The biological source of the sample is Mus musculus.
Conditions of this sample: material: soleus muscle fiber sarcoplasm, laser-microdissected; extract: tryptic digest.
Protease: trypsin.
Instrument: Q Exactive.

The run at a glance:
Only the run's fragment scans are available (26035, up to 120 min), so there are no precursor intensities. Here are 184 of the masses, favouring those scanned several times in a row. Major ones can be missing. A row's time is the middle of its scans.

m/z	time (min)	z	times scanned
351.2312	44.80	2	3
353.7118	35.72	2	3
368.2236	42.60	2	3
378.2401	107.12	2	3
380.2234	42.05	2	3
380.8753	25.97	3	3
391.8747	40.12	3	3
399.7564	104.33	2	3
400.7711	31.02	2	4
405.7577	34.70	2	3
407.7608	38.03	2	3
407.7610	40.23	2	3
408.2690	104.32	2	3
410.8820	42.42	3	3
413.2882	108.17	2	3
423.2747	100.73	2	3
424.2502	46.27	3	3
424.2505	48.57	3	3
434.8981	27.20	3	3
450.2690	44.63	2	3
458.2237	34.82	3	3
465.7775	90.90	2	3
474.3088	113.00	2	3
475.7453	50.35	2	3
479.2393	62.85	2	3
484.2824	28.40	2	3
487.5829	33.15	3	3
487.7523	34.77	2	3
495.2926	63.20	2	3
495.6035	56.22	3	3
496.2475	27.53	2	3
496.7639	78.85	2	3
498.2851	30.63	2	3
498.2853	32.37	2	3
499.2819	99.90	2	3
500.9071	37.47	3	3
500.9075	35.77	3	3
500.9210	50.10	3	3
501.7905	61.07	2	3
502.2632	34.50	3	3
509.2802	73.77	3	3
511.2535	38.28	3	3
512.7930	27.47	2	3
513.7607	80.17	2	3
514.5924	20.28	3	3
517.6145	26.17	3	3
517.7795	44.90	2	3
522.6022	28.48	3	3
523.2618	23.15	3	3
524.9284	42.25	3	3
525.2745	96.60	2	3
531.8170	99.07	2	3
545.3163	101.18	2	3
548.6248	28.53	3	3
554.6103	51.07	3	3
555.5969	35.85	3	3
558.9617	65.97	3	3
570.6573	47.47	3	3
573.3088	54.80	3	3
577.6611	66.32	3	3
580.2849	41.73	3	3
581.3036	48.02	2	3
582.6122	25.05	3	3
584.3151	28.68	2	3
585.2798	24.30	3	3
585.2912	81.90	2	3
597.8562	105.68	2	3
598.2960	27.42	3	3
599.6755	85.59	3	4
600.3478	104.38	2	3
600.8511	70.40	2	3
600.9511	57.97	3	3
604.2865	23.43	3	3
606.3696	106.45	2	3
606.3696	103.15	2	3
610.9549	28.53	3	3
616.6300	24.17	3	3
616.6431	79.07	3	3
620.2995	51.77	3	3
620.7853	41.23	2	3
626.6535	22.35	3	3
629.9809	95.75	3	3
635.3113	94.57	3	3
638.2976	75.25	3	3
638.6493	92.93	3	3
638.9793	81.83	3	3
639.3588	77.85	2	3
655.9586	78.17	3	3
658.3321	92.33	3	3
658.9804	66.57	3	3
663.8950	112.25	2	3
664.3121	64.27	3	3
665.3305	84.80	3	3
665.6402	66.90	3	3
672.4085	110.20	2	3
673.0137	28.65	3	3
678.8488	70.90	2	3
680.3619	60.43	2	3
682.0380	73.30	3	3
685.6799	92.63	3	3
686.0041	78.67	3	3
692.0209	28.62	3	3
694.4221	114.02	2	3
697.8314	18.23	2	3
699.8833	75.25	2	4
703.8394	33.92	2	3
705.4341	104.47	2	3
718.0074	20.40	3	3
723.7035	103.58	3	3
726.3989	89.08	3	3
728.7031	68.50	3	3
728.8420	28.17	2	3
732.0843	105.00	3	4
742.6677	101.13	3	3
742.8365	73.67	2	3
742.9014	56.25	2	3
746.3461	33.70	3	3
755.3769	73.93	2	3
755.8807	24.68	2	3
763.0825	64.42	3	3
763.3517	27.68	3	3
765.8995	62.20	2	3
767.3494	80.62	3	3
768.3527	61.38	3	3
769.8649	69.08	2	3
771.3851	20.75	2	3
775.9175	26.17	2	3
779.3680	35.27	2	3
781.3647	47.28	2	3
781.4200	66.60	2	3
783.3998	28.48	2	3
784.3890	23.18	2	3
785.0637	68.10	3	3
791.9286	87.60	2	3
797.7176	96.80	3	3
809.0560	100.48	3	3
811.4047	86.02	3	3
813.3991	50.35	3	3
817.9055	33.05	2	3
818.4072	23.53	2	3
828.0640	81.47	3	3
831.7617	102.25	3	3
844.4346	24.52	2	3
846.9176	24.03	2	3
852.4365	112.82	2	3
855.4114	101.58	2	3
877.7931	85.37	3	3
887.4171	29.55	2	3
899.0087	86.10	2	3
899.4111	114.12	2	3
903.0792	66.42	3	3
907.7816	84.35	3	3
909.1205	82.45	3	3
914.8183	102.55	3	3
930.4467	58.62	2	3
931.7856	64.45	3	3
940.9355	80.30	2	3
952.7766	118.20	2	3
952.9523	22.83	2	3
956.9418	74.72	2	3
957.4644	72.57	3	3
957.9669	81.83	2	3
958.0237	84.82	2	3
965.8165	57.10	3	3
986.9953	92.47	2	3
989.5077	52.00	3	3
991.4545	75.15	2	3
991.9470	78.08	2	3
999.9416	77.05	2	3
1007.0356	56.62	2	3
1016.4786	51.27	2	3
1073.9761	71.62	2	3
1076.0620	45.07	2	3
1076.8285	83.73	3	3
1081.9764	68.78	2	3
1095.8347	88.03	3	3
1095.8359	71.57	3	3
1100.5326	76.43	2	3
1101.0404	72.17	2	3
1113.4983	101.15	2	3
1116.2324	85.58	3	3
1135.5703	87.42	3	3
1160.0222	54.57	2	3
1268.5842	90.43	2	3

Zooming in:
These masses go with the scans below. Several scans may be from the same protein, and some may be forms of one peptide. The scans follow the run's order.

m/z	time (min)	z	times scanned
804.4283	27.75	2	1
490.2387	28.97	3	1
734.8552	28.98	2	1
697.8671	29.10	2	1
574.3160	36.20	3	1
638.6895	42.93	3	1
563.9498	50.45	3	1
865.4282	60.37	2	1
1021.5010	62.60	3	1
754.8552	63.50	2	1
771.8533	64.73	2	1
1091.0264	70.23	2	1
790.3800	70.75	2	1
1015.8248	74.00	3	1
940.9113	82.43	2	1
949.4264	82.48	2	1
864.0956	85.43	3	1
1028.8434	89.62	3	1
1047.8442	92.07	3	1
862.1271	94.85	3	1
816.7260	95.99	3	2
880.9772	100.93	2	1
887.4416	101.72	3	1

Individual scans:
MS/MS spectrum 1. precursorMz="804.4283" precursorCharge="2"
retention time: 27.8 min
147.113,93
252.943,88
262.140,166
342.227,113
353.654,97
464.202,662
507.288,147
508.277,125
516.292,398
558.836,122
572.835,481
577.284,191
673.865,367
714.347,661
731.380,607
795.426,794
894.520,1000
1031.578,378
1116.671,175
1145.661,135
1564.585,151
Likeliest peptide: (cam)-RKPLNIDHLSDDK (low, 60%) or RK(cam)PLNIDHLSDDK (very low, 10%)
The fragments leave the site open.
Source protein: Troponin T, fast skeletal muscle (Tnnt3, Q9QZ47), if the peptide is right
Ions assigned for the leading candidate:
147.113,93 [y(1)]
252.943,88 [unassigned]
262.140,166 [y(2)]
342.227,113 [b(2)]
353.654,97 [unassigned]
464.202,662 [y(4)]
507.288,147 [b(8)-H2O^2]
508.277,125 [unassigned]
516.292,398 [b(8)^2]
558.836,122 [unassigned]
572.835,481 [b(9)^2]
577.284,191 [y(5)]
673.865,367 [b(11)^2]
714.347,661 [y(6)]
731.380,607 [b(12)^2]
795.426,794 [prec-H2O^2]
894.520,1000 [b(7)]
1031.578,378 [b(8)]
1116.671,175 [unassigned]
1145.661,135 [unassigned]
1564.585,151 [unassigned]

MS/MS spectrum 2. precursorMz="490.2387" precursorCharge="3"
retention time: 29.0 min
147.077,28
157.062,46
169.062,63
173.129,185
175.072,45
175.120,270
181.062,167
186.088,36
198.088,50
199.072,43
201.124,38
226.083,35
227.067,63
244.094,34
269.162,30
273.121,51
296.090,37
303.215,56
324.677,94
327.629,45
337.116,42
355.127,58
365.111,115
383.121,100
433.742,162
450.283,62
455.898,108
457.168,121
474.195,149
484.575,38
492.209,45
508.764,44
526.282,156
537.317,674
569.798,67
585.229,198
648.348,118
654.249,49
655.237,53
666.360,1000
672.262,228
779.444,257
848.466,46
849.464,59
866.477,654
Likeliest peptide: QDSSGQSLESFKR (high, 99%)
Source protein: Myosin-binding protein C, fast-type (Mybpc2, Q5XKE0)
Ions assigned:
147.077,28 [int SS-CO]
157.062,46 [int SS-H2O]
169.062,63 [unassigned]
173.129,185 [int SL-CO]
175.072,45 [int SS]
175.120,270 [y(1)]
181.062,167 [unassigned]
186.088,36 [int GQ]
198.088,50 [unassigned]
199.072,43 [unassigned]
201.124,38 [int SL]
226.083,35 [b(2)-H2O]
227.067,63 [b(2)-NH3]
244.094,34 [b(2)]
269.162,30 [y(4)^2]
273.121,51 [int SGQ]
296.090,37 [unassigned]
303.215,56 [y(2)]
324.677,94 [y(5)-H2O^2]
327.629,45 [unassigned]
337.116,42 [unassigned]
355.127,58 [unassigned]
365.111,115 [unassigned]
383.121,100 [unassigned]
433.742,162 [y(7)^2]
450.283,62 [y(3)]
455.898,108 [unassigned]
457.168,121 [b(5)-H2O]
474.195,149 [unassigned]
484.575,38 [unassigned]
492.209,45 [unassigned]
508.764,44 [unassigned]
526.282,156 [y(9)^2]
537.317,674 [y(4)]
569.798,67 [y(10)^2]
585.229,198 [b(6)-H2O]
648.348,118 [y(5)-H2O]
654.249,49 [unassigned]
655.237,53 [unassigned]
666.360,1000 [y(5)]
672.262,228 [b(7)-H2O]
779.444,257 [y(6)]
848.466,46 [y(7)-H2O]
849.464,59 [unassigned]
866.477,654 [y(7)]

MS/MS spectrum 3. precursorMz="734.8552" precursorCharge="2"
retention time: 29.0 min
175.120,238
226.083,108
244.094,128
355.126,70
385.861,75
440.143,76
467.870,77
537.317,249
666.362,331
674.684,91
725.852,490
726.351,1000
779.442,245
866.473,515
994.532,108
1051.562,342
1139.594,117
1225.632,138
Same neutral mass as scan 2, in a different charge state and at about the same time. Shared peaks include scan 2's b(2), y(1), y(4), y(5), y(6) and y(7).
Likeliest peptide: QDSSGQSLESFKR (high, 99%)
Source protein: Myosin-binding protein C, fast-type (Mybpc2, Q5XKE0)
Ions assigned:
175.120,238 [y(1)]
226.083,108 [b(2)-H2O]
244.094,128 [b(2)]
355.126,70 [unassigned]
385.861,75 [unassigned]
440.143,76 [unassigned]
467.870,77 [unassigned]
537.317,249 [y(4)]
666.362,331 [y(5)]
674.684,91 [unassigned]
725.852,490 [prec-H2O^2]
726.351,1000 [prec-NH3^2]
779.442,245 [y(6)]
866.473,515 [y(7)]
994.532,108 [y(8)]
1051.562,342 [y(9)]
1139.594,117 [unassigned]
1225.632,138 [y(11)]

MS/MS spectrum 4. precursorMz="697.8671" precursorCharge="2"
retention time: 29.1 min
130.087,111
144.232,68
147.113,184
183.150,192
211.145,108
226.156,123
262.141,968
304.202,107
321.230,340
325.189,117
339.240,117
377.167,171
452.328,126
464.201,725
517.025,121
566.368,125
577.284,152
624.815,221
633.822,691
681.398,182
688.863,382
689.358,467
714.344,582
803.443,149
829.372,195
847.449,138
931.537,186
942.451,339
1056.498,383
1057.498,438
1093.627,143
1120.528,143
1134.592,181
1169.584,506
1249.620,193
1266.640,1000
Likeliest peptide: KPLNIDHLSDDK (high, 99%)
Source protein: Troponin T, fast skeletal muscle (Tnnt3, Q9QZ47)
Ions assigned:
130.087,111 [y(1)-NH3]
144.232,68 [unassigned]
147.113,184 [y(1)]
183.150,192 [int PL-CO]
211.145,108 [int PL]
226.156,123 [b(2)]
262.141,968 [y(2)]
304.202,107 [unassigned]
321.230,340 [b(3)-H2O]
325.189,117 [int PLN]
339.240,117 [b(3)]
377.167,171 [y(3)]
452.328,126 [unassigned]
464.201,725 [y(4)]
517.025,121 [unassigned]
566.368,125 [b(5)]
577.284,152 [y(5)]
624.815,221 [b(11)^2]
633.822,691 [y(11)^2]
681.398,182 [b(6)]
688.863,382 [prec-H2O^2]
689.358,467 [prec-NH3^2]
714.344,582 [y(6)]
803.443,149 [unassigned]
829.372,195 [y(7)]
847.449,138 [unassigned]
931.537,186 [b(8)]
942.451,339 [y(8)]
1056.498,383 [y(9)]
1057.498,438 [y(9) M+1]
1093.627,143 [unassigned]
1120.528,143 [unassigned]
1134.592,181 [unassigned]
1169.584,506 [y(10)]
1249.620,193 [y(11)-NH3]
1266.640,1000 [y(11)]

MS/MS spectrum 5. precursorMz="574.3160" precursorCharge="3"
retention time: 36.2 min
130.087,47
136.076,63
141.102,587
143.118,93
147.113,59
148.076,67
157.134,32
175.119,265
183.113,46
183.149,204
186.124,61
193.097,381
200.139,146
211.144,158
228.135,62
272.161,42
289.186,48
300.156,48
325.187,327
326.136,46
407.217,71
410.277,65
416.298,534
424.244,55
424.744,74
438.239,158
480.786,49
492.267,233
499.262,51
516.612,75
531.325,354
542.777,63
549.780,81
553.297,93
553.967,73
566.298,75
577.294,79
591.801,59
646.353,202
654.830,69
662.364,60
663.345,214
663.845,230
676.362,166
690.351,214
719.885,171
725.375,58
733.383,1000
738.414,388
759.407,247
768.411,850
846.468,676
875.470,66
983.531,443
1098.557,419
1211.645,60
Likeliest peptide: (cam)-KPLNIDHLSDDKLR (medium, 80%) or K(cam)PLNIDHLSDDKLR (very low, 10%)
The fragments leave the site open.
Source protein: Troponin T, fast skeletal muscle (Tnnt3, Q9QZ47)
Ions assigned for the leading candidate:
130.087,47 [unassigned]
136.076,63 [unassigned]
141.102,587 [unassigned]
143.118,93 [unassigned]
147.113,59 [unassigned]
148.076,67 [unassigned]
157.134,32 [unassigned]
175.119,265 [y(1)]
183.113,46 [unassigned]
183.149,204 [int PL-CO]
186.124,61 [b(1)]
193.097,381 [unassigned]
200.139,146 [y(3)-NH3^2]
211.144,158 [int PL]
228.135,62 [int LN]
272.161,42 [unassigned]
289.186,48 [unassigned]
300.156,48 [unassigned]
325.187,327 [int PLN]
326.136,46 [unassigned]
407.217,71 [unassigned]
410.277,65 [unassigned]
416.298,534 [y(3)]
424.244,55 [unassigned]
424.744,74 [unassigned]
438.239,158 [b(7)^2]
480.786,49 [unassigned]
492.267,233 [y(8)^2]
499.262,51 [unassigned]
516.612,75 [unassigned]
531.325,354 [y(4)]
542.777,63 [unassigned]
549.780,81 [y(9)^2]
553.297,93 [int PLNID]
553.967,73 [unassigned]
566.298,75 [unassigned]
577.294,79 [unassigned]
591.801,59 [unassigned]
646.353,202 [y(5)]
654.830,69 [y(11)-NH3^2]
662.364,60 [unassigned]
663.345,214 [y(11)^2]
663.845,230 [y(11)^2 M+1]
676.362,166 [unassigned]
690.351,214 [unassigned]
719.885,171 [y(12)^2]
725.375,58 [unassigned]
733.383,1000 [y(6)]
738.414,388 [b(6)]
759.407,247 [y(13)-H2O^2]
768.411,850 [y(13)^2]
846.468,676 [y(7)]
875.470,66 [b(7)]
983.531,443 [y(8)]
1098.557,419 [y(9)]
1211.645,60 [y(10)]

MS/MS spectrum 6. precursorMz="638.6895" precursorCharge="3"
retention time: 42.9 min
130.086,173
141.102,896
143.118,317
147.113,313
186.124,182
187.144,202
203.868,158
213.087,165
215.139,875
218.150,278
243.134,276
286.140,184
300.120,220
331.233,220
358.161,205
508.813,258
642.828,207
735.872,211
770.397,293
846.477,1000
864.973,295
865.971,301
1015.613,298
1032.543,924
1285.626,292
Likeliest peptide: (cam)-KPDSVSVETGKDAVILAK (very low, 35%)
Source protein: Myosin-binding protein C, fast-type (Mybpc2, Q5XKE0), if the peptide is right
Ions assigned:
130.086,173 [y(1)-NH3]
141.102,896 [unassigned]
143.118,317 [unassigned]
147.113,313 [y(1)]
186.124,182 [b(1)]
187.144,202 [unassigned]
203.868,158 [unassigned]
213.087,165 [unassigned]
215.139,875 [unassigned]
218.150,278 [y(2)]
243.134,276 [unassigned]
286.140,184 [int DAV]
300.120,220 [int PDS]
331.233,220 [y(3)]
358.161,205 [unassigned]
508.813,258 [unassigned]
642.828,207 [unassigned]
735.872,211 [b(14)^2]
770.397,293 [b(7)]
846.477,1000 [unassigned]
864.973,295 [y(17)^2]
865.971,301 [unassigned]
1015.613,298 [y(10)]
1032.543,924 [unassigned]
1285.626,292 [unassigned]

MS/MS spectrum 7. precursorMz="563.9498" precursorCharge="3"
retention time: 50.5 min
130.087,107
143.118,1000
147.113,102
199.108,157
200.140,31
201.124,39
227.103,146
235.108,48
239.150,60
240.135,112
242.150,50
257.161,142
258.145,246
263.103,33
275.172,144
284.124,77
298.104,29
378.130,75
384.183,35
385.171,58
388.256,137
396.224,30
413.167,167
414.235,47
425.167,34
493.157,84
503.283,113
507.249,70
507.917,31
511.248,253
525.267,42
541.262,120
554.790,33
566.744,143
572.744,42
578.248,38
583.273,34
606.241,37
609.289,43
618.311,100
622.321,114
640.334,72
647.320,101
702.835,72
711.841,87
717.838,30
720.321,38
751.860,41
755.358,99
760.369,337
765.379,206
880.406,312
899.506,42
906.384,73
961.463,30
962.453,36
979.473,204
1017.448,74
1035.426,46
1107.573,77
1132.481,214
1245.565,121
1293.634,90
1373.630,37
Likeliest peptide: (cam)-IPEGEKVDFDDIQK (fairly high, 90%)
Source protein: Troponin T, fast skeletal muscle (Tnnt3, Q9QZ47)
Ions assigned:
130.087,107 [y(1)-NH3]
143.118,1000 [a(1)]
147.113,102 [y(1)]
199.108,157 [int PE-CO]
200.140,31 [unassigned]
201.124,39 [unassigned]
227.103,146 [int PE]
235.108,48 [int DF-CO]
239.150,60 [unassigned]
240.135,112 [unassigned]
242.150,50 [int IQ]
257.161,142 [y(2)-H2O]
258.145,246 [y(2)-NH3]
263.103,33 [int DF]
275.172,144 [y(2)]
284.124,77 [int PEG]
298.104,29 [unassigned]
378.130,75 [int DFD]
384.183,35 [unassigned]
385.171,58 [unassigned]
388.256,137 [y(3)]
396.224,30 [unassigned]
413.167,167 [int PEGE]
414.235,47 [int GEKV]
425.167,34 [unassigned]
493.157,84 [int DFDD]
503.283,113 [y(4)]
507.249,70 [y(13)^3]
507.917,31 [unassigned]
511.248,253 [unassigned]
525.267,42 [unassigned]
541.262,120 [int PEGEK]
554.790,33 [unassigned]
566.744,143 [unassigned]
572.744,42 [unassigned]
578.248,38 [unassigned]
583.273,34 [b(5)]
606.241,37 [unassigned]
609.289,43 [unassigned]
618.311,100 [y(5)]
622.321,114 [unassigned]
640.334,72 [int PEGEKV]
647.320,101 [y(11)^2]
702.835,72 [y(12)-H2O^2]
711.841,87 [y(12)^2]
717.838,30 [unassigned]
720.321,38 [unassigned]
751.860,41 [y(13)-NH3^2]
755.358,99 [unassigned]
760.369,337 [y(13)^2]
765.379,206 [y(6)]
880.406,312 [y(7)]
899.506,42 [unassigned]
906.384,73 [unassigned]
961.463,30 [y(8)-H2O]
962.453,36 [y(8)-NH3]
979.473,204 [y(8)]
1017.448,74 [unassigned]
1035.426,46 [unassigned]
1107.573,77 [y(9)]
1132.481,214 [unassigned]
1245.565,121 [unassigned]
1293.634,90 [y(11)]
1373.630,37 [unassigned]

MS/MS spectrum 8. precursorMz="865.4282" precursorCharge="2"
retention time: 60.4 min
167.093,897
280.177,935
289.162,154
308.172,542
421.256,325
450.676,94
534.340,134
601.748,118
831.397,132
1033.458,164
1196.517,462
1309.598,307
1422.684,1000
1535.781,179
Likeliest peptide: (cam)-HILIYSDVAQEDGGR (low, 55%) or H(cam)ILIYSDVAQEDGGR (very low, 35%)
The fragments leave the site open.
Source protein: Myosin-binding protein C, fast-type (Mybpc2, Q5XKE0)
Ions assigned for the leading candidate:
167.093,897 [a(1)]
280.177,935 [a(2)]
289.162,154 [y(3)]
308.172,542 [b(2)]
421.256,325 [b(3)]
450.676,94 [unassigned]
534.340,134 [b(4)]
601.748,118 [unassigned]
831.397,132 [y(8)]
1033.458,164 [y(10)]
1196.517,462 [y(11)]
1309.598,307 [y(12)]
1422.684,1000 [y(13)]
1535.781,179 [y(14)]

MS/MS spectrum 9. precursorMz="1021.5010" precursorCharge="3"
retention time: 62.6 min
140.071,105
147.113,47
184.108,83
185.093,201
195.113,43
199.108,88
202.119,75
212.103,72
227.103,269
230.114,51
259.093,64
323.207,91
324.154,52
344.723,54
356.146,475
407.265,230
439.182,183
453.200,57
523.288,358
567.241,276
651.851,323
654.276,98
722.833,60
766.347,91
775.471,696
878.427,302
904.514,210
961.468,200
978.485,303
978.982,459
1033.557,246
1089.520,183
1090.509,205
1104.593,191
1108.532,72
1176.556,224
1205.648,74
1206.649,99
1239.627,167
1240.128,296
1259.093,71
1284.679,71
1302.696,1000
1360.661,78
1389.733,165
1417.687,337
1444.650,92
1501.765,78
Likeliest peptide: QTPEEPPKEAPPEDQSPTAEEPTGIFLK (fairly high, 90%)
Source protein: Myosin-binding protein C, fast-type (Mybpc2, Q5XKE0)
Ions assigned:
140.071,105 [unassigned]
147.113,47 [y(1)]
184.108,83 [unassigned]
185.093,201 [int SP]
195.113,43 [int PP]
199.108,88 [int TP]
202.119,75 [a(2)]
212.103,72 [b(2)-H2O]
227.103,269 [int PE]
230.114,51 [b(2)]
259.093,64 [int EE]
323.207,91 [int PPK]
324.154,52 [int EPP]
344.723,54 [unassigned]
356.146,475 [int PEE]
407.265,230 [y(3)]
439.182,183 [b(4)-NH3]
453.200,57 [int PEEP]
523.288,358 [int PPKEA]
567.241,276 [b(5)-H2O]
651.851,323 [y(12)^2]
654.276,98 [int PPEDQS]
722.833,60 [unassigned]
766.347,91 [unassigned]
775.471,696 [y(7)]
878.427,302 [unassigned]
904.514,210 [y(8)]
961.468,200 [unassigned]
978.485,303 [y(18)^2]
978.982,459 [y(18)^2 M+1]
1033.557,246 [y(9)]
1089.520,183 [b(10)-H2O]
1090.509,205 [b(10)-NH3]
1104.593,191 [y(10)]
1108.532,72 [unassigned]
1176.556,224 [unassigned]
1205.648,74 [y(11)]
1206.649,99 [y(11) M+1]
1239.627,167 [y(23)^2]
1240.128,296 [y(23)^2 M+1]
1259.093,71 [unassigned]
1284.679,71 [y(12)-H2O]
1302.696,1000 [y(12)]
1360.661,78 [unassigned]
1389.733,165 [y(13)]
1417.687,337 [unassigned]
1444.650,92 [unassigned]
1501.765,78 [unassigned]

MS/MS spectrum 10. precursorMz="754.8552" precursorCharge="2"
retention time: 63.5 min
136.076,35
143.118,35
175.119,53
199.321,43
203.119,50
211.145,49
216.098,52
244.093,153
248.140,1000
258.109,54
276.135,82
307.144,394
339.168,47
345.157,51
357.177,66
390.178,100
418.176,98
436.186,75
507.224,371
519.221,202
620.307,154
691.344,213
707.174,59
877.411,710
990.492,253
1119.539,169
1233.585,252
Likeliest peptide: (cam)-AFNELGEALAEC(cam)K (medium, 70%)
Source protein: Myosin-binding protein C, fast-type (Mybpc2, Q5XKE0), if the peptide is right
Ions assigned:
136.076,35 [unassigned]
143.118,35 [unassigned]
175.119,53 [unassigned]
199.321,43 [unassigned]
203.119,50 [unassigned]
211.145,49 [unassigned]
216.098,52 [int NE-CO]
244.093,153 [int NE]
248.140,1000 [a(2)]
258.109,54 [int GEA]
276.135,82 [b(2)]
307.144,394 [y(2)]
339.168,47 [int NEL-H2O]
345.157,51 [unassigned]
357.177,66 [int NEL]
390.178,100 [b(3)]
418.176,98 [y(3)-H2O]
436.186,75 [y(3)]
507.224,371 [y(4)]
519.221,202 [b(4)]
620.307,154 [y(5)]
691.344,213 [y(6)]
707.174,59 [unassigned]
877.411,710 [y(8)]
990.492,253 [y(9)]
1119.539,169 [y(10)]
1233.585,252 [y(11)]

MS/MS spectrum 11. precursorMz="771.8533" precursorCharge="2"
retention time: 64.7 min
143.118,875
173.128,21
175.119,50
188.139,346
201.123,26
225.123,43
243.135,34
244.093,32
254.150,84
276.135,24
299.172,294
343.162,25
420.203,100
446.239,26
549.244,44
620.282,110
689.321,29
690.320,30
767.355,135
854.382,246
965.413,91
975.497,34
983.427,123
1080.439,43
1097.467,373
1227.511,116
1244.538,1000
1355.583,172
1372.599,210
Likeliest peptide: (cam)-IQFNESFAEMNR (fairly high, 85%)
Source protein: Cytochrome c oxidase subunit 4 isoform 1, mitochondrial (Cox4i1, P19783)
Ions assigned:
143.118,875 [a(1)]
173.128,21 [unassigned]
175.119,50 [y(1)]
188.139,346 [unassigned]
201.123,26 [unassigned]
225.123,43 [unassigned]
243.135,34 [unassigned]
244.093,32 [int NE]
254.150,84 [unassigned]
276.135,24 [int QF]
299.172,294 [b(2)]
343.162,25 [unassigned]
420.203,100 [y(3)]
446.239,26 [b(3)]
549.244,44 [y(4)]
620.282,110 [y(5)]
689.321,29 [b(5)]
690.320,30 [unassigned]
767.355,135 [y(6)]
854.382,246 [y(7)]
965.413,91 [y(8)-H2O]
975.497,34 [unassigned]
983.427,123 [y(8)]
1080.439,43 [y(9)-NH3]
1097.467,373 [y(9)]
1227.511,116 [y(10)-NH3]
1244.538,1000 [y(10)]
1355.583,172 [y(11)-NH3]
1372.599,210 [y(11)]

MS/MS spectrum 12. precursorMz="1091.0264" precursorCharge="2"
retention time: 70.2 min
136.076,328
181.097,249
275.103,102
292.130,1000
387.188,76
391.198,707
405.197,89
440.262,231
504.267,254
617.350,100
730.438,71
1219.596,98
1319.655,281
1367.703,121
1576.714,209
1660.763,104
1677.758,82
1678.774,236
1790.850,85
Likeliest peptide: YQVITN(deam)GGQC(cam)EAELIVEEK (fairly high, 85%)
Source protein: Myosin-binding protein C, fast-type (Mybpc2, Q5XKE0)
Ions assigned:
136.076,328 [imm. Y]
181.097,249 [unassigned]
275.103,102 [b(2)-NH3]
292.130,1000 [b(2)]
387.188,76 [y(3)-H2O]
391.198,707 [b(3)]
405.197,89 [y(3)]
440.262,231 [unassigned]
504.267,254 [y(4)]
617.350,100 [y(5)]
730.438,71 [y(6)]
1219.596,98 [y(10)]
1319.655,281 [unassigned]
1367.703,121 [unassigned]
1576.714,209 [y(14)]
1660.763,104 [b(15)-NH3]
1677.758,82 [b(15)]
1678.774,236 [unassigned]
1790.850,85 [y(16)]

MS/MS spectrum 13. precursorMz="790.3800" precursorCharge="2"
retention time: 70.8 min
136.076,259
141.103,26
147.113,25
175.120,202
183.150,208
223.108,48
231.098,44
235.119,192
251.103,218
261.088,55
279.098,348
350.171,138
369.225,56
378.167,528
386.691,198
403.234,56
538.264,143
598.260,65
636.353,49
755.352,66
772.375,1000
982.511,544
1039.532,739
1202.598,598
Likeliest peptide: (fo)-SYVYGPIPHTFDR (fairly high, 85%)
Source protein: Cytochrome c oxidase subunit 4 isoform 1, mitochondrial (Cox4i1, P19783)
Ions assigned:
136.076,259 [imm. Y]
141.103,26 [unassigned]
147.113,25 [unassigned]
175.120,202 [y(1)]
183.150,208 [unassigned]
223.108,48 [unassigned]
231.098,44 [unassigned]
235.119,192 [int PH]
251.103,218 [a(2)]
261.088,55 [b(2)-H2O]
279.098,348 [b(2)]
350.171,138 [a(3)]
369.225,56 [unassigned]
378.167,528 [b(3)]
386.691,198 [y(6)^2]
403.234,56 [unassigned]
538.264,143 [y(4)]
598.260,65 [int PHTFD]
636.353,49 [unassigned]
755.352,66 [y(6)-NH3]
772.375,1000 [y(6)]
982.511,544 [y(8)]
1039.532,739 [y(9)]
1202.598,598 [y(10)]

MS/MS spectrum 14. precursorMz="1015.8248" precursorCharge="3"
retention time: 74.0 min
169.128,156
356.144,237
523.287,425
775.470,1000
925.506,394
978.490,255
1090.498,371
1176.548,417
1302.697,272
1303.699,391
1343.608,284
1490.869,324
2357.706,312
Compared with scan 9, this peptide measures about 17.03 Da lighter. The peaks in common include that scan's y(7), y(12) and y(18)^2.
Likeliest peptide: (pyro)-QTPEEPPKEAPPEDQSPTAEEPTGIFLK (low, 60%)
Source protein: Myosin-binding protein C, fast-type (Mybpc2, Q5XKE0), if the peptide is right
Ions assigned:
169.128,156 [unassigned]
356.144,237 [int PEE]
523.287,425 [int PPKEA]
775.470,1000 [y(7)]
925.506,394 [unassigned]
978.490,255 [y(18)^2]
1090.498,371 [b(10)]
1176.548,417 [unassigned]
1302.697,272 [y(12)]
1303.699,391 [y(12) M+1]
1343.608,284 [unassigned]
1490.869,324 [unassigned]
2357.706,312 [unassigned]

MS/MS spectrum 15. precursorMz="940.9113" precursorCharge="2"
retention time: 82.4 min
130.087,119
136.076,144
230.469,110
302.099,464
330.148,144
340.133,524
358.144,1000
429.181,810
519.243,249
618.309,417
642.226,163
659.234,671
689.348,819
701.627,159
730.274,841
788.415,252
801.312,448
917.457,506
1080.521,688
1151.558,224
Likeliest peptide: C(pyrocam)TLADDAAYEVAVQDEK (medium, 70%)
Source protein: Myosin-binding protein C, fast-type (Mybpc2, Q5XKE0), if the peptide is right
Ions assigned:
130.087,119 [y(1)-NH3]
136.076,144 [imm. Y]
230.469,110 [unassigned]
302.099,464 [int ADD]
330.148,144 [a(3)]
340.133,524 [b(3)-H2O]
358.144,1000 [b(3)]
429.181,810 [b(4)]
519.243,249 [y(4)]
618.309,417 [y(5)]
642.226,163 [unassigned]
659.234,671 [b(6)]
689.348,819 [y(6)]
701.627,159 [unassigned]
730.274,841 [b(7)]
788.415,252 [y(7)]
801.312,448 [b(8)]
917.457,506 [y(8)]
1080.521,688 [y(9)]
1151.558,224 [y(10)]

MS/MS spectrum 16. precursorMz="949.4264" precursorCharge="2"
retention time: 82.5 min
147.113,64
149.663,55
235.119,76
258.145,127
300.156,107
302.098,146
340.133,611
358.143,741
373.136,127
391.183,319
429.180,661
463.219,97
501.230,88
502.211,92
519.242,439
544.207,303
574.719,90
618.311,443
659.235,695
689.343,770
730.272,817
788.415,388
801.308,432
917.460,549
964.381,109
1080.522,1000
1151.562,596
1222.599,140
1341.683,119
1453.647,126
Likeliest peptide: C(cam)TLADDAAYEVAVQDEK (high, 99%)
Source protein: Myosin-binding protein C, fast-type (Mybpc2, Q5XKE0)
Ions assigned:
147.113,64 [y(1)]
149.663,55 [unassigned]
235.119,76 [unassigned]
258.145,127 [y(2)-H2O]
300.156,107 [int LAD]
302.098,146 [int ADD]
340.133,611 [unassigned]
358.143,741 [unassigned]
373.136,127 [int QDE]
391.183,319 [y(3)]
429.180,661 [unassigned]
463.219,97 [int AYEV]
501.230,88 [y(4)-H2O]
502.211,92 [y(4)-NH3]
519.242,439 [y(4)]
544.207,303 [unassigned]
574.719,90 [unassigned]
618.311,443 [y(5)]
659.235,695 [unassigned]
689.343,770 [y(6)]
730.272,817 [unassigned]
788.415,388 [y(7)]
801.308,432 [unassigned]
917.460,549 [y(8)]
964.381,109 [unassigned]
1080.522,1000 [y(9)]
1151.562,596 [y(10)]
1222.599,140 [y(11)]
1341.683,119 [unassigned]
1453.647,126 [unassigned]

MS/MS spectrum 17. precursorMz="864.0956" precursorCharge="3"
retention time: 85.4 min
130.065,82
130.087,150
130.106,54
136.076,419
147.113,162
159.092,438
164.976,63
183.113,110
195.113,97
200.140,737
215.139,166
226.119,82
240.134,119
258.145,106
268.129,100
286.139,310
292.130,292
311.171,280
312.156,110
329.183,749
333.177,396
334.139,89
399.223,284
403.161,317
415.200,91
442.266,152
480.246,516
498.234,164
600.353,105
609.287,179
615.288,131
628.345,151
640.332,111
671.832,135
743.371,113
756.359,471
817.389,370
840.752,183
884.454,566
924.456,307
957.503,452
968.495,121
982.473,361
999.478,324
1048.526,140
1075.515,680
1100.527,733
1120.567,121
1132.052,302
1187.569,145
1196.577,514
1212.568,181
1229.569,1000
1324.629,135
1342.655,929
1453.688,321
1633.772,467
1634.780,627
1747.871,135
Likeliest peptide: AKELWDTLYQLETDKFEFGEK (high, 99%)
Source protein: Troponin T, fast skeletal muscle (Tnnt3, Q9QZ47)
Ions assigned:
130.065,82 [unassigned]
130.087,150 [y(1)-NH3]
130.106,54 [unassigned]
136.076,419 [imm. Y]
147.113,162 [y(1)]
159.092,438 [imm. W]
164.976,63 [unassigned]
183.113,110 [b(2)-NH3]
195.113,97 [unassigned]
200.140,737 [b(2)]
215.139,166 [int TL]
226.119,82 [unassigned]
240.134,119 [unassigned]
258.145,106 [y(2)-H2O]
268.129,100 [unassigned]
286.139,310 [unassigned]
292.130,292 [int YQ]
311.171,280 [b(3)-H2O]
312.156,110 [b(3)-NH3]
329.183,749 [b(3)]
333.177,396 [y(3)]
334.139,89 [int EFG]
399.223,284 [unassigned]
403.161,317 [int WDT]
415.200,91 [int LWD]
442.266,152 [b(4)]
480.246,516 [y(4)]
498.234,164 [unassigned]
600.353,105 [a(5)]
609.287,179 [y(5)]
615.288,131 [y(10)^2]
628.345,151 [b(5)]
640.332,111 [unassigned]
671.832,135 [y(11)^2]
743.371,113 [b(6)]
756.359,471 [y(6)]
817.389,370 [y(13)^2]
840.752,183 [unassigned]
884.454,566 [y(7)]
924.456,307 [y(15)^2]
957.503,452 [b(8)]
968.495,121 [unassigned]
982.473,361 [unassigned]
999.478,324 [y(8)]
1048.526,140 [unassigned]
1075.515,680 [unassigned]
1100.527,733 [y(9)]
1120.567,121 [b(9)]
1132.052,302 [unassigned]
1187.569,145 [y(19)-NH3^2]
1196.577,514 [unassigned]
1212.568,181 [unassigned]
1229.569,1000 [y(10)]
1324.629,135 [unassigned]
1342.655,929 [y(11)]
1453.688,321 [y(12)-NH3]
1633.772,467 [y(13)]
1634.780,627 [y(13) M+1]
1747.871,135 [unassigned]

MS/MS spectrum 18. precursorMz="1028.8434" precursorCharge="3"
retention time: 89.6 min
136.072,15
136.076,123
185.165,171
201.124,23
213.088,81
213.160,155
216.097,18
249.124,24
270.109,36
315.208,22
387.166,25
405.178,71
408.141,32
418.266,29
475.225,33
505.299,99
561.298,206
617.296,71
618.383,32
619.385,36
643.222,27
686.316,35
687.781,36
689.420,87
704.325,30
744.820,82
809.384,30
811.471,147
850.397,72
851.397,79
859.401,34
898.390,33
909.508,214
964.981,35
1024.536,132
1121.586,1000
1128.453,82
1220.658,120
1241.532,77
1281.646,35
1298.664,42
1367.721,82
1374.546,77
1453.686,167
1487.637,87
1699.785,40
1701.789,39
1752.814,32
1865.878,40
Likeliest peptide: LVIDDVRPEDEGDYTFVPDGYALSLSAK (fairly high, 90%)
Source protein: Myosin-binding protein C, fast-type (Mybpc2, Q5XKE0)
Ions assigned:
136.072,15 [unassigned]
136.076,123 [imm. Y]
185.165,171 [a(2)]
201.124,23 [y(2)-NH3]
213.088,81 [int PD]
213.160,155 [b(2)]
216.097,18 [unassigned]
249.124,24 [int TF]
270.109,36 [int PDG]
315.208,22 [unassigned]
387.166,25 [unassigned]
405.178,71 [unassigned]
408.141,32 [unassigned]
418.266,29 [y(4)]
475.225,33 [unassigned]
505.299,99 [y(5)]
561.298,206 [y(11)^2]
617.296,71 [int PDGYAL]
618.383,32 [y(6)]
619.385,36 [unassigned]
643.222,27 [int PEDEGD]
686.316,35 [unassigned]
687.781,36 [unassigned]
689.420,87 [y(7)]
704.325,30 [unassigned]
744.820,82 [unassigned]
809.384,30 [unassigned]
811.471,147 [b(7)]
850.397,72 [b(15)-H2O^2]
851.397,79 [unassigned]
859.401,34 [b(15)^2]
898.390,33 [unassigned]
909.508,214 [y(9)]
964.981,35 [unassigned]
1024.536,132 [y(10)]
1121.586,1000 [y(11)]
1128.453,82 [unassigned]
1220.658,120 [y(12)]
1241.532,77 [unassigned]
1281.646,35 [b(11)]
1298.664,42 [unassigned]
1367.721,82 [y(13)]
1374.546,77 [unassigned]
1453.686,167 [b(13)]
1487.637,87 [unassigned]
1699.785,40 [b(15)-H2O]
1701.789,39 [unassigned]
1752.814,32 [unassigned]
1865.878,40 [unassigned]

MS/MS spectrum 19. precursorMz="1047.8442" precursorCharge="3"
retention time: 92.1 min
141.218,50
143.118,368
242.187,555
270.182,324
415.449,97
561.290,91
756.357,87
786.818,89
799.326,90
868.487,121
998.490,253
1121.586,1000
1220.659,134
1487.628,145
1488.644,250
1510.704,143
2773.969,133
Likeliest peptide: (cam)-LVIDDVRPEDEGDYTFVPDGYALSLSAK (very low, 35%)
Source protein: Myosin-binding protein C, fast-type (Mybpc2, Q5XKE0), if the peptide is right
Ions assigned:
141.218,50 [unassigned]
143.118,368 [a(1)]
242.187,555 [a(2)]
270.182,324 [b(2)]
415.449,97 [unassigned]
561.290,91 [y(11)^2]
756.357,87 [unassigned]
786.818,89 [unassigned]
799.326,90 [unassigned]
868.487,121 [b(7)]
998.490,253 [unassigned]
1121.586,1000 [y(11)]
1220.659,134 [y(12)]
1487.628,145 [unassigned]
1488.644,250 [unassigned]
1510.704,143 [b(13)]
2773.969,133 [unassigned]

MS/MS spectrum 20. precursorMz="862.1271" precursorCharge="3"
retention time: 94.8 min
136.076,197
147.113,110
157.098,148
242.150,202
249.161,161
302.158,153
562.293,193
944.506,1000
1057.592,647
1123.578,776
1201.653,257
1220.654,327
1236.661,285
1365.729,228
Likeliest peptide: SPTGPLDRDALLQYLEQQALEVK (fairly high, 90%)
Source protein: Tropomodulin-4 (Tmod4, Q9JLH8)
Ions assigned:
136.076,197 [imm. Y]
147.113,110 [y(1)]
157.098,148 [a(2)]
242.150,202 [int LQ]
249.161,161 [unassigned]
302.158,153 [unassigned]
562.293,193 [b(11)^2]
944.506,1000 [y(8)]
1057.592,647 [y(9)]
1123.578,776 [b(11)]
1201.653,257 [unassigned]
1220.654,327 [y(10)]
1236.661,285 [b(12)]
1365.729,228 [unassigned]

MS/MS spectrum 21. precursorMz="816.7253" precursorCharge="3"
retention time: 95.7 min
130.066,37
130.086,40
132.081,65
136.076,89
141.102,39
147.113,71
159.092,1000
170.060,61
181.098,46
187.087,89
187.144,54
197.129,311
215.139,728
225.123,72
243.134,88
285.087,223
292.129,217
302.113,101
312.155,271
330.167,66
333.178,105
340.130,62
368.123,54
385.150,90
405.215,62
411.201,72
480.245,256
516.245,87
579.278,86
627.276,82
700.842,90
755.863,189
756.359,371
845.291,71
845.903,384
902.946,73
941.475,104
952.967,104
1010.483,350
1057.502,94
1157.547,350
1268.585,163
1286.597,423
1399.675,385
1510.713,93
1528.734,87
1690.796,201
Relative to scan 17, this peptide measures about 142.11 Da lighter. Recurring here: that scan's y(1), y(3), y(4) and y(6).
Likeliest peptide: ELWDTLYQLETDK(cam)FEFGEK (fairly high, 85%)
Source protein: Troponin T, fast skeletal muscle (Tnnt3, Q9QZ47)
Ions assigned:
130.066,37 [unassigned]
130.086,40 [y(1)-NH3]
132.081,65 [unassigned]
136.076,89 [imm. Y]
141.102,39 [unassigned]
147.113,71 [y(1)]
159.092,1000 [imm. W]
170.060,61 [unassigned]
181.098,46 [unassigned]
187.087,89 [unassigned]
187.144,54 [unassigned]
197.129,311 [unassigned]
215.139,728 [a(2)]
225.123,72 [b(2)-H2O]
243.134,88 [b(2)]
285.087,223 [unassigned]
292.129,217 [int YQ]
302.113,101 [int WD]
312.155,271 [int DTL-H2O]
330.167,66 [int DTL]
333.178,105 [y(3)]
340.130,62 [unassigned]
368.123,54 [unassigned]
385.150,90 [unassigned]
405.215,62 [int LYQ]
411.201,72 [b(3)-H2O]
480.245,256 [y(4)]
516.245,87 [int LWDT]
579.278,86 [y(9)^2]
627.276,82 [b(5)-H2O]
700.842,90 [unassigned]
755.863,189 [y(12)-NH3^2]
756.359,371 [y(6)]
845.291,71 [unassigned]
845.903,384 [y(13)^2]
902.946,73 [unassigned]
941.475,104 [y(7)]
952.967,104 [y(15)^2]
1010.483,350 [y(16)^2]
1057.502,94 [unassigned]
1157.547,350 [y(9)]
1268.585,163 [y(10)-H2O]
1286.597,423 [y(10)]
1399.675,385 [y(11)]
1510.713,93 [y(12)-NH3]
1528.734,87 [unassigned]
1690.796,201 [y(13)]

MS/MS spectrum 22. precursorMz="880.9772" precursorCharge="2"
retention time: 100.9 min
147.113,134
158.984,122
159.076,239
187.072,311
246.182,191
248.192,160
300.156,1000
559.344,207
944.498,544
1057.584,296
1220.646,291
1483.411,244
Compared with scan 20, the neutral mass is about 823.42 Da lighter. Shared peaks include that scan's y(1), y(8), y(9) and y(10). Moved by the same mass: that scan's b(11) to 300.16 (b(3) here).
Likeliest peptide: DALLQYLEQQALEVK (high, 99%)
Source protein: Tropomodulin-4 (Tmod4, Q9JLH8)
Ions assigned:
147.113,134 [y(1)]
158.984,122 [unassigned]
159.076,239 [a(2)]
187.072,311 [b(2)]
246.182,191 [y(2)]
248.192,160 [unassigned]
300.156,1000 [b(3)]
559.344,207 [y(5)]
944.498,544 [y(8)]
1057.584,296 [y(9)]
1220.646,291 [y(10)]
1483.411,244 [unassigned]

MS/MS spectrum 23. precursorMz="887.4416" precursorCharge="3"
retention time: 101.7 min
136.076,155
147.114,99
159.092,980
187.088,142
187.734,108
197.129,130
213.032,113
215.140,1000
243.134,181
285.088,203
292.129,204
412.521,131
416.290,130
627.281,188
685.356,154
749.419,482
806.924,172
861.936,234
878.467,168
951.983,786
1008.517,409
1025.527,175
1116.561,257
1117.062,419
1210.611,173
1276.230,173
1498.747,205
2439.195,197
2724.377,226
Relative to scan 21, this peptide measures about 212.15 Da heavier. Shared peaks include scan 21's b(2) and y(1). Shifted by that mass, divided by the ion's charge: scan 21's y(9)^2 to 685.36 (y(11)^2 here), y(10) to 1498.75 (y(12) here), y(13)^2 to 951.98 (y(15)^2 here), y(16)^2 to 1116.56 (y(18)^2 here).
Likeliest peptide: ELWDTLYQLETDKFEFGEK(fo)LK (fairly high, 90%)
Source protein: Troponin T, fast skeletal muscle (Tnnt3, Q9QZ47)
Ions assigned:
136.076,155 [imm. Y]
147.114,99 [y(1)]
159.092,980 [imm. W]
187.088,142 [unassigned]
187.734,108 [unassigned]
197.129,130 [unassigned]
213.032,113 [unassigned]
215.140,1000 [a(2)]
243.134,181 [b(2)]
285.088,203 [unassigned]
292.129,204 [int YQ]
412.521,131 [unassigned]
416.290,130 [y(3)]
627.281,188 [b(5)-H2O]
685.356,154 [y(11)^2]
749.419,482 [y(6)]
806.924,172 [unassigned]
861.936,234 [y(14)-NH3^2]
878.467,168 [y(7)]
951.983,786 [y(15)^2]
1008.517,409 [y(16)^2]
1025.527,175 [y(8)]
1116.561,257 [y(18)^2]
1117.062,419 [y(18)^2 M+1]
1210.611,173 [unassigned]
1276.230,173 [unassigned]
1498.747,205 [y(12)]
2439.195,197 [unassigned]
2724.377,226 [unassigned]

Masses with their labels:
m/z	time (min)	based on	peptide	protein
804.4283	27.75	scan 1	(cam)-RKPLNIDHLSDDK (uncertain)	Tnnt3, if the peptide is right
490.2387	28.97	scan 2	QDSSGQSLESFKR	Mybpc2
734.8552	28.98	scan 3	QDSSGQSLESFKR	Mybpc2
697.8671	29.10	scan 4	KPLNIDHLSDDK	Tnnt3
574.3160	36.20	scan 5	(cam)-KPLNIDHLSDDKLR (site uncertain)	Tnnt3
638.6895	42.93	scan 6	(cam)-KPDSVSVETGKDAVILAK (only a guess)	Mybpc2, if the peptide is right
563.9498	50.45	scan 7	(cam)-IPEGEKVDFDDIQK	Tnnt3
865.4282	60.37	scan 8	(cam)-HILIYSDVAQEDGGR (site uncertain)	Mybpc2
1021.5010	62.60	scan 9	QTPEEPPKEAPPEDQSPTAEEPTGIFLK	Mybpc2
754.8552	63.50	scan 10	(cam)-AFNELGEALAEC(cam)K (uncertain)	Mybpc2, if the peptide is right
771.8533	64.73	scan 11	(cam)-IQFNESFAEMNR	Cox4i1
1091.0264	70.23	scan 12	YQVITN(deam)GGQC(cam)EAELIVEEK	Mybpc2
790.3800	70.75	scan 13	(fo)-SYVYGPIPHTFDR	Cox4i1
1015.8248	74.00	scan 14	(pyro)-QTPEEPPKEAPPEDQSPTAEEPTGIFLK (uncertain)	Mybpc2, if the peptide is right
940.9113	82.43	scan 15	C(pyrocam)TLADDAAYEVAVQDEK (uncertain)	Mybpc2, if the peptide is right
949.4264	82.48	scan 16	C(cam)TLADDAAYEVAVQDEK	Mybpc2
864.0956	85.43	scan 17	AKELWDTLYQLETDKFEFGEK	Tnnt3
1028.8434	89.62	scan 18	LVIDDVRPEDEGDYTFVPDGYALSLSAK	Mybpc2
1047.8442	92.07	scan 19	(cam)-LVIDDVRPEDEGDYTFVPDGYALSLSAK (only a guess)	Mybpc2, if the peptide is right
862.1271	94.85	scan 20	SPTGPLDRDALLQYLEQQALEVK	Tmod4
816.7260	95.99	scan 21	ELWDTLYQLETDK(cam)FEFGEK	Tnnt3
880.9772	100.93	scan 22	DALLQYLEQQALEVK	Tmod4
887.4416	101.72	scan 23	ELWDTLYQLETDKFEFGEK(fo)LK	Tnnt3

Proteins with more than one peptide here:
- Scans 2, 3, 8, 9, 12, 16 and 18: 6 peptides of Myosin-binding protein C, fast-type (Mybpc2, Q5XKE0). These scans cover residues 25-52, 154-166, 313-329, 399-432 and 490-517 of its 1136 residues. Scans 6, 10, 14, 15 and 19 may belong here too.
- Scans 4, 5, 7, 17, 21 and 23: 6 peptides of Troponin T, fast skeletal muscle (Tnnt3, Q9QZ47). These scans cover residues 62-75, 198-211 and 214-236 of its 272 residues. Scan 1 may belong here too.
- Scans 11 and 13: 2 peptides of Cytochrome c oxidase subunit 4 isoform 1, mitochondrial (Cox4i1, P19783). These scans cover residues 84-95 and 123-135 of its 169 residues.
- Scans 20 and 22: 2 peptides of Tropomodulin-4 (Tmod4, Q9JLH8). These scans cover residues 58-80 of its 345 residues.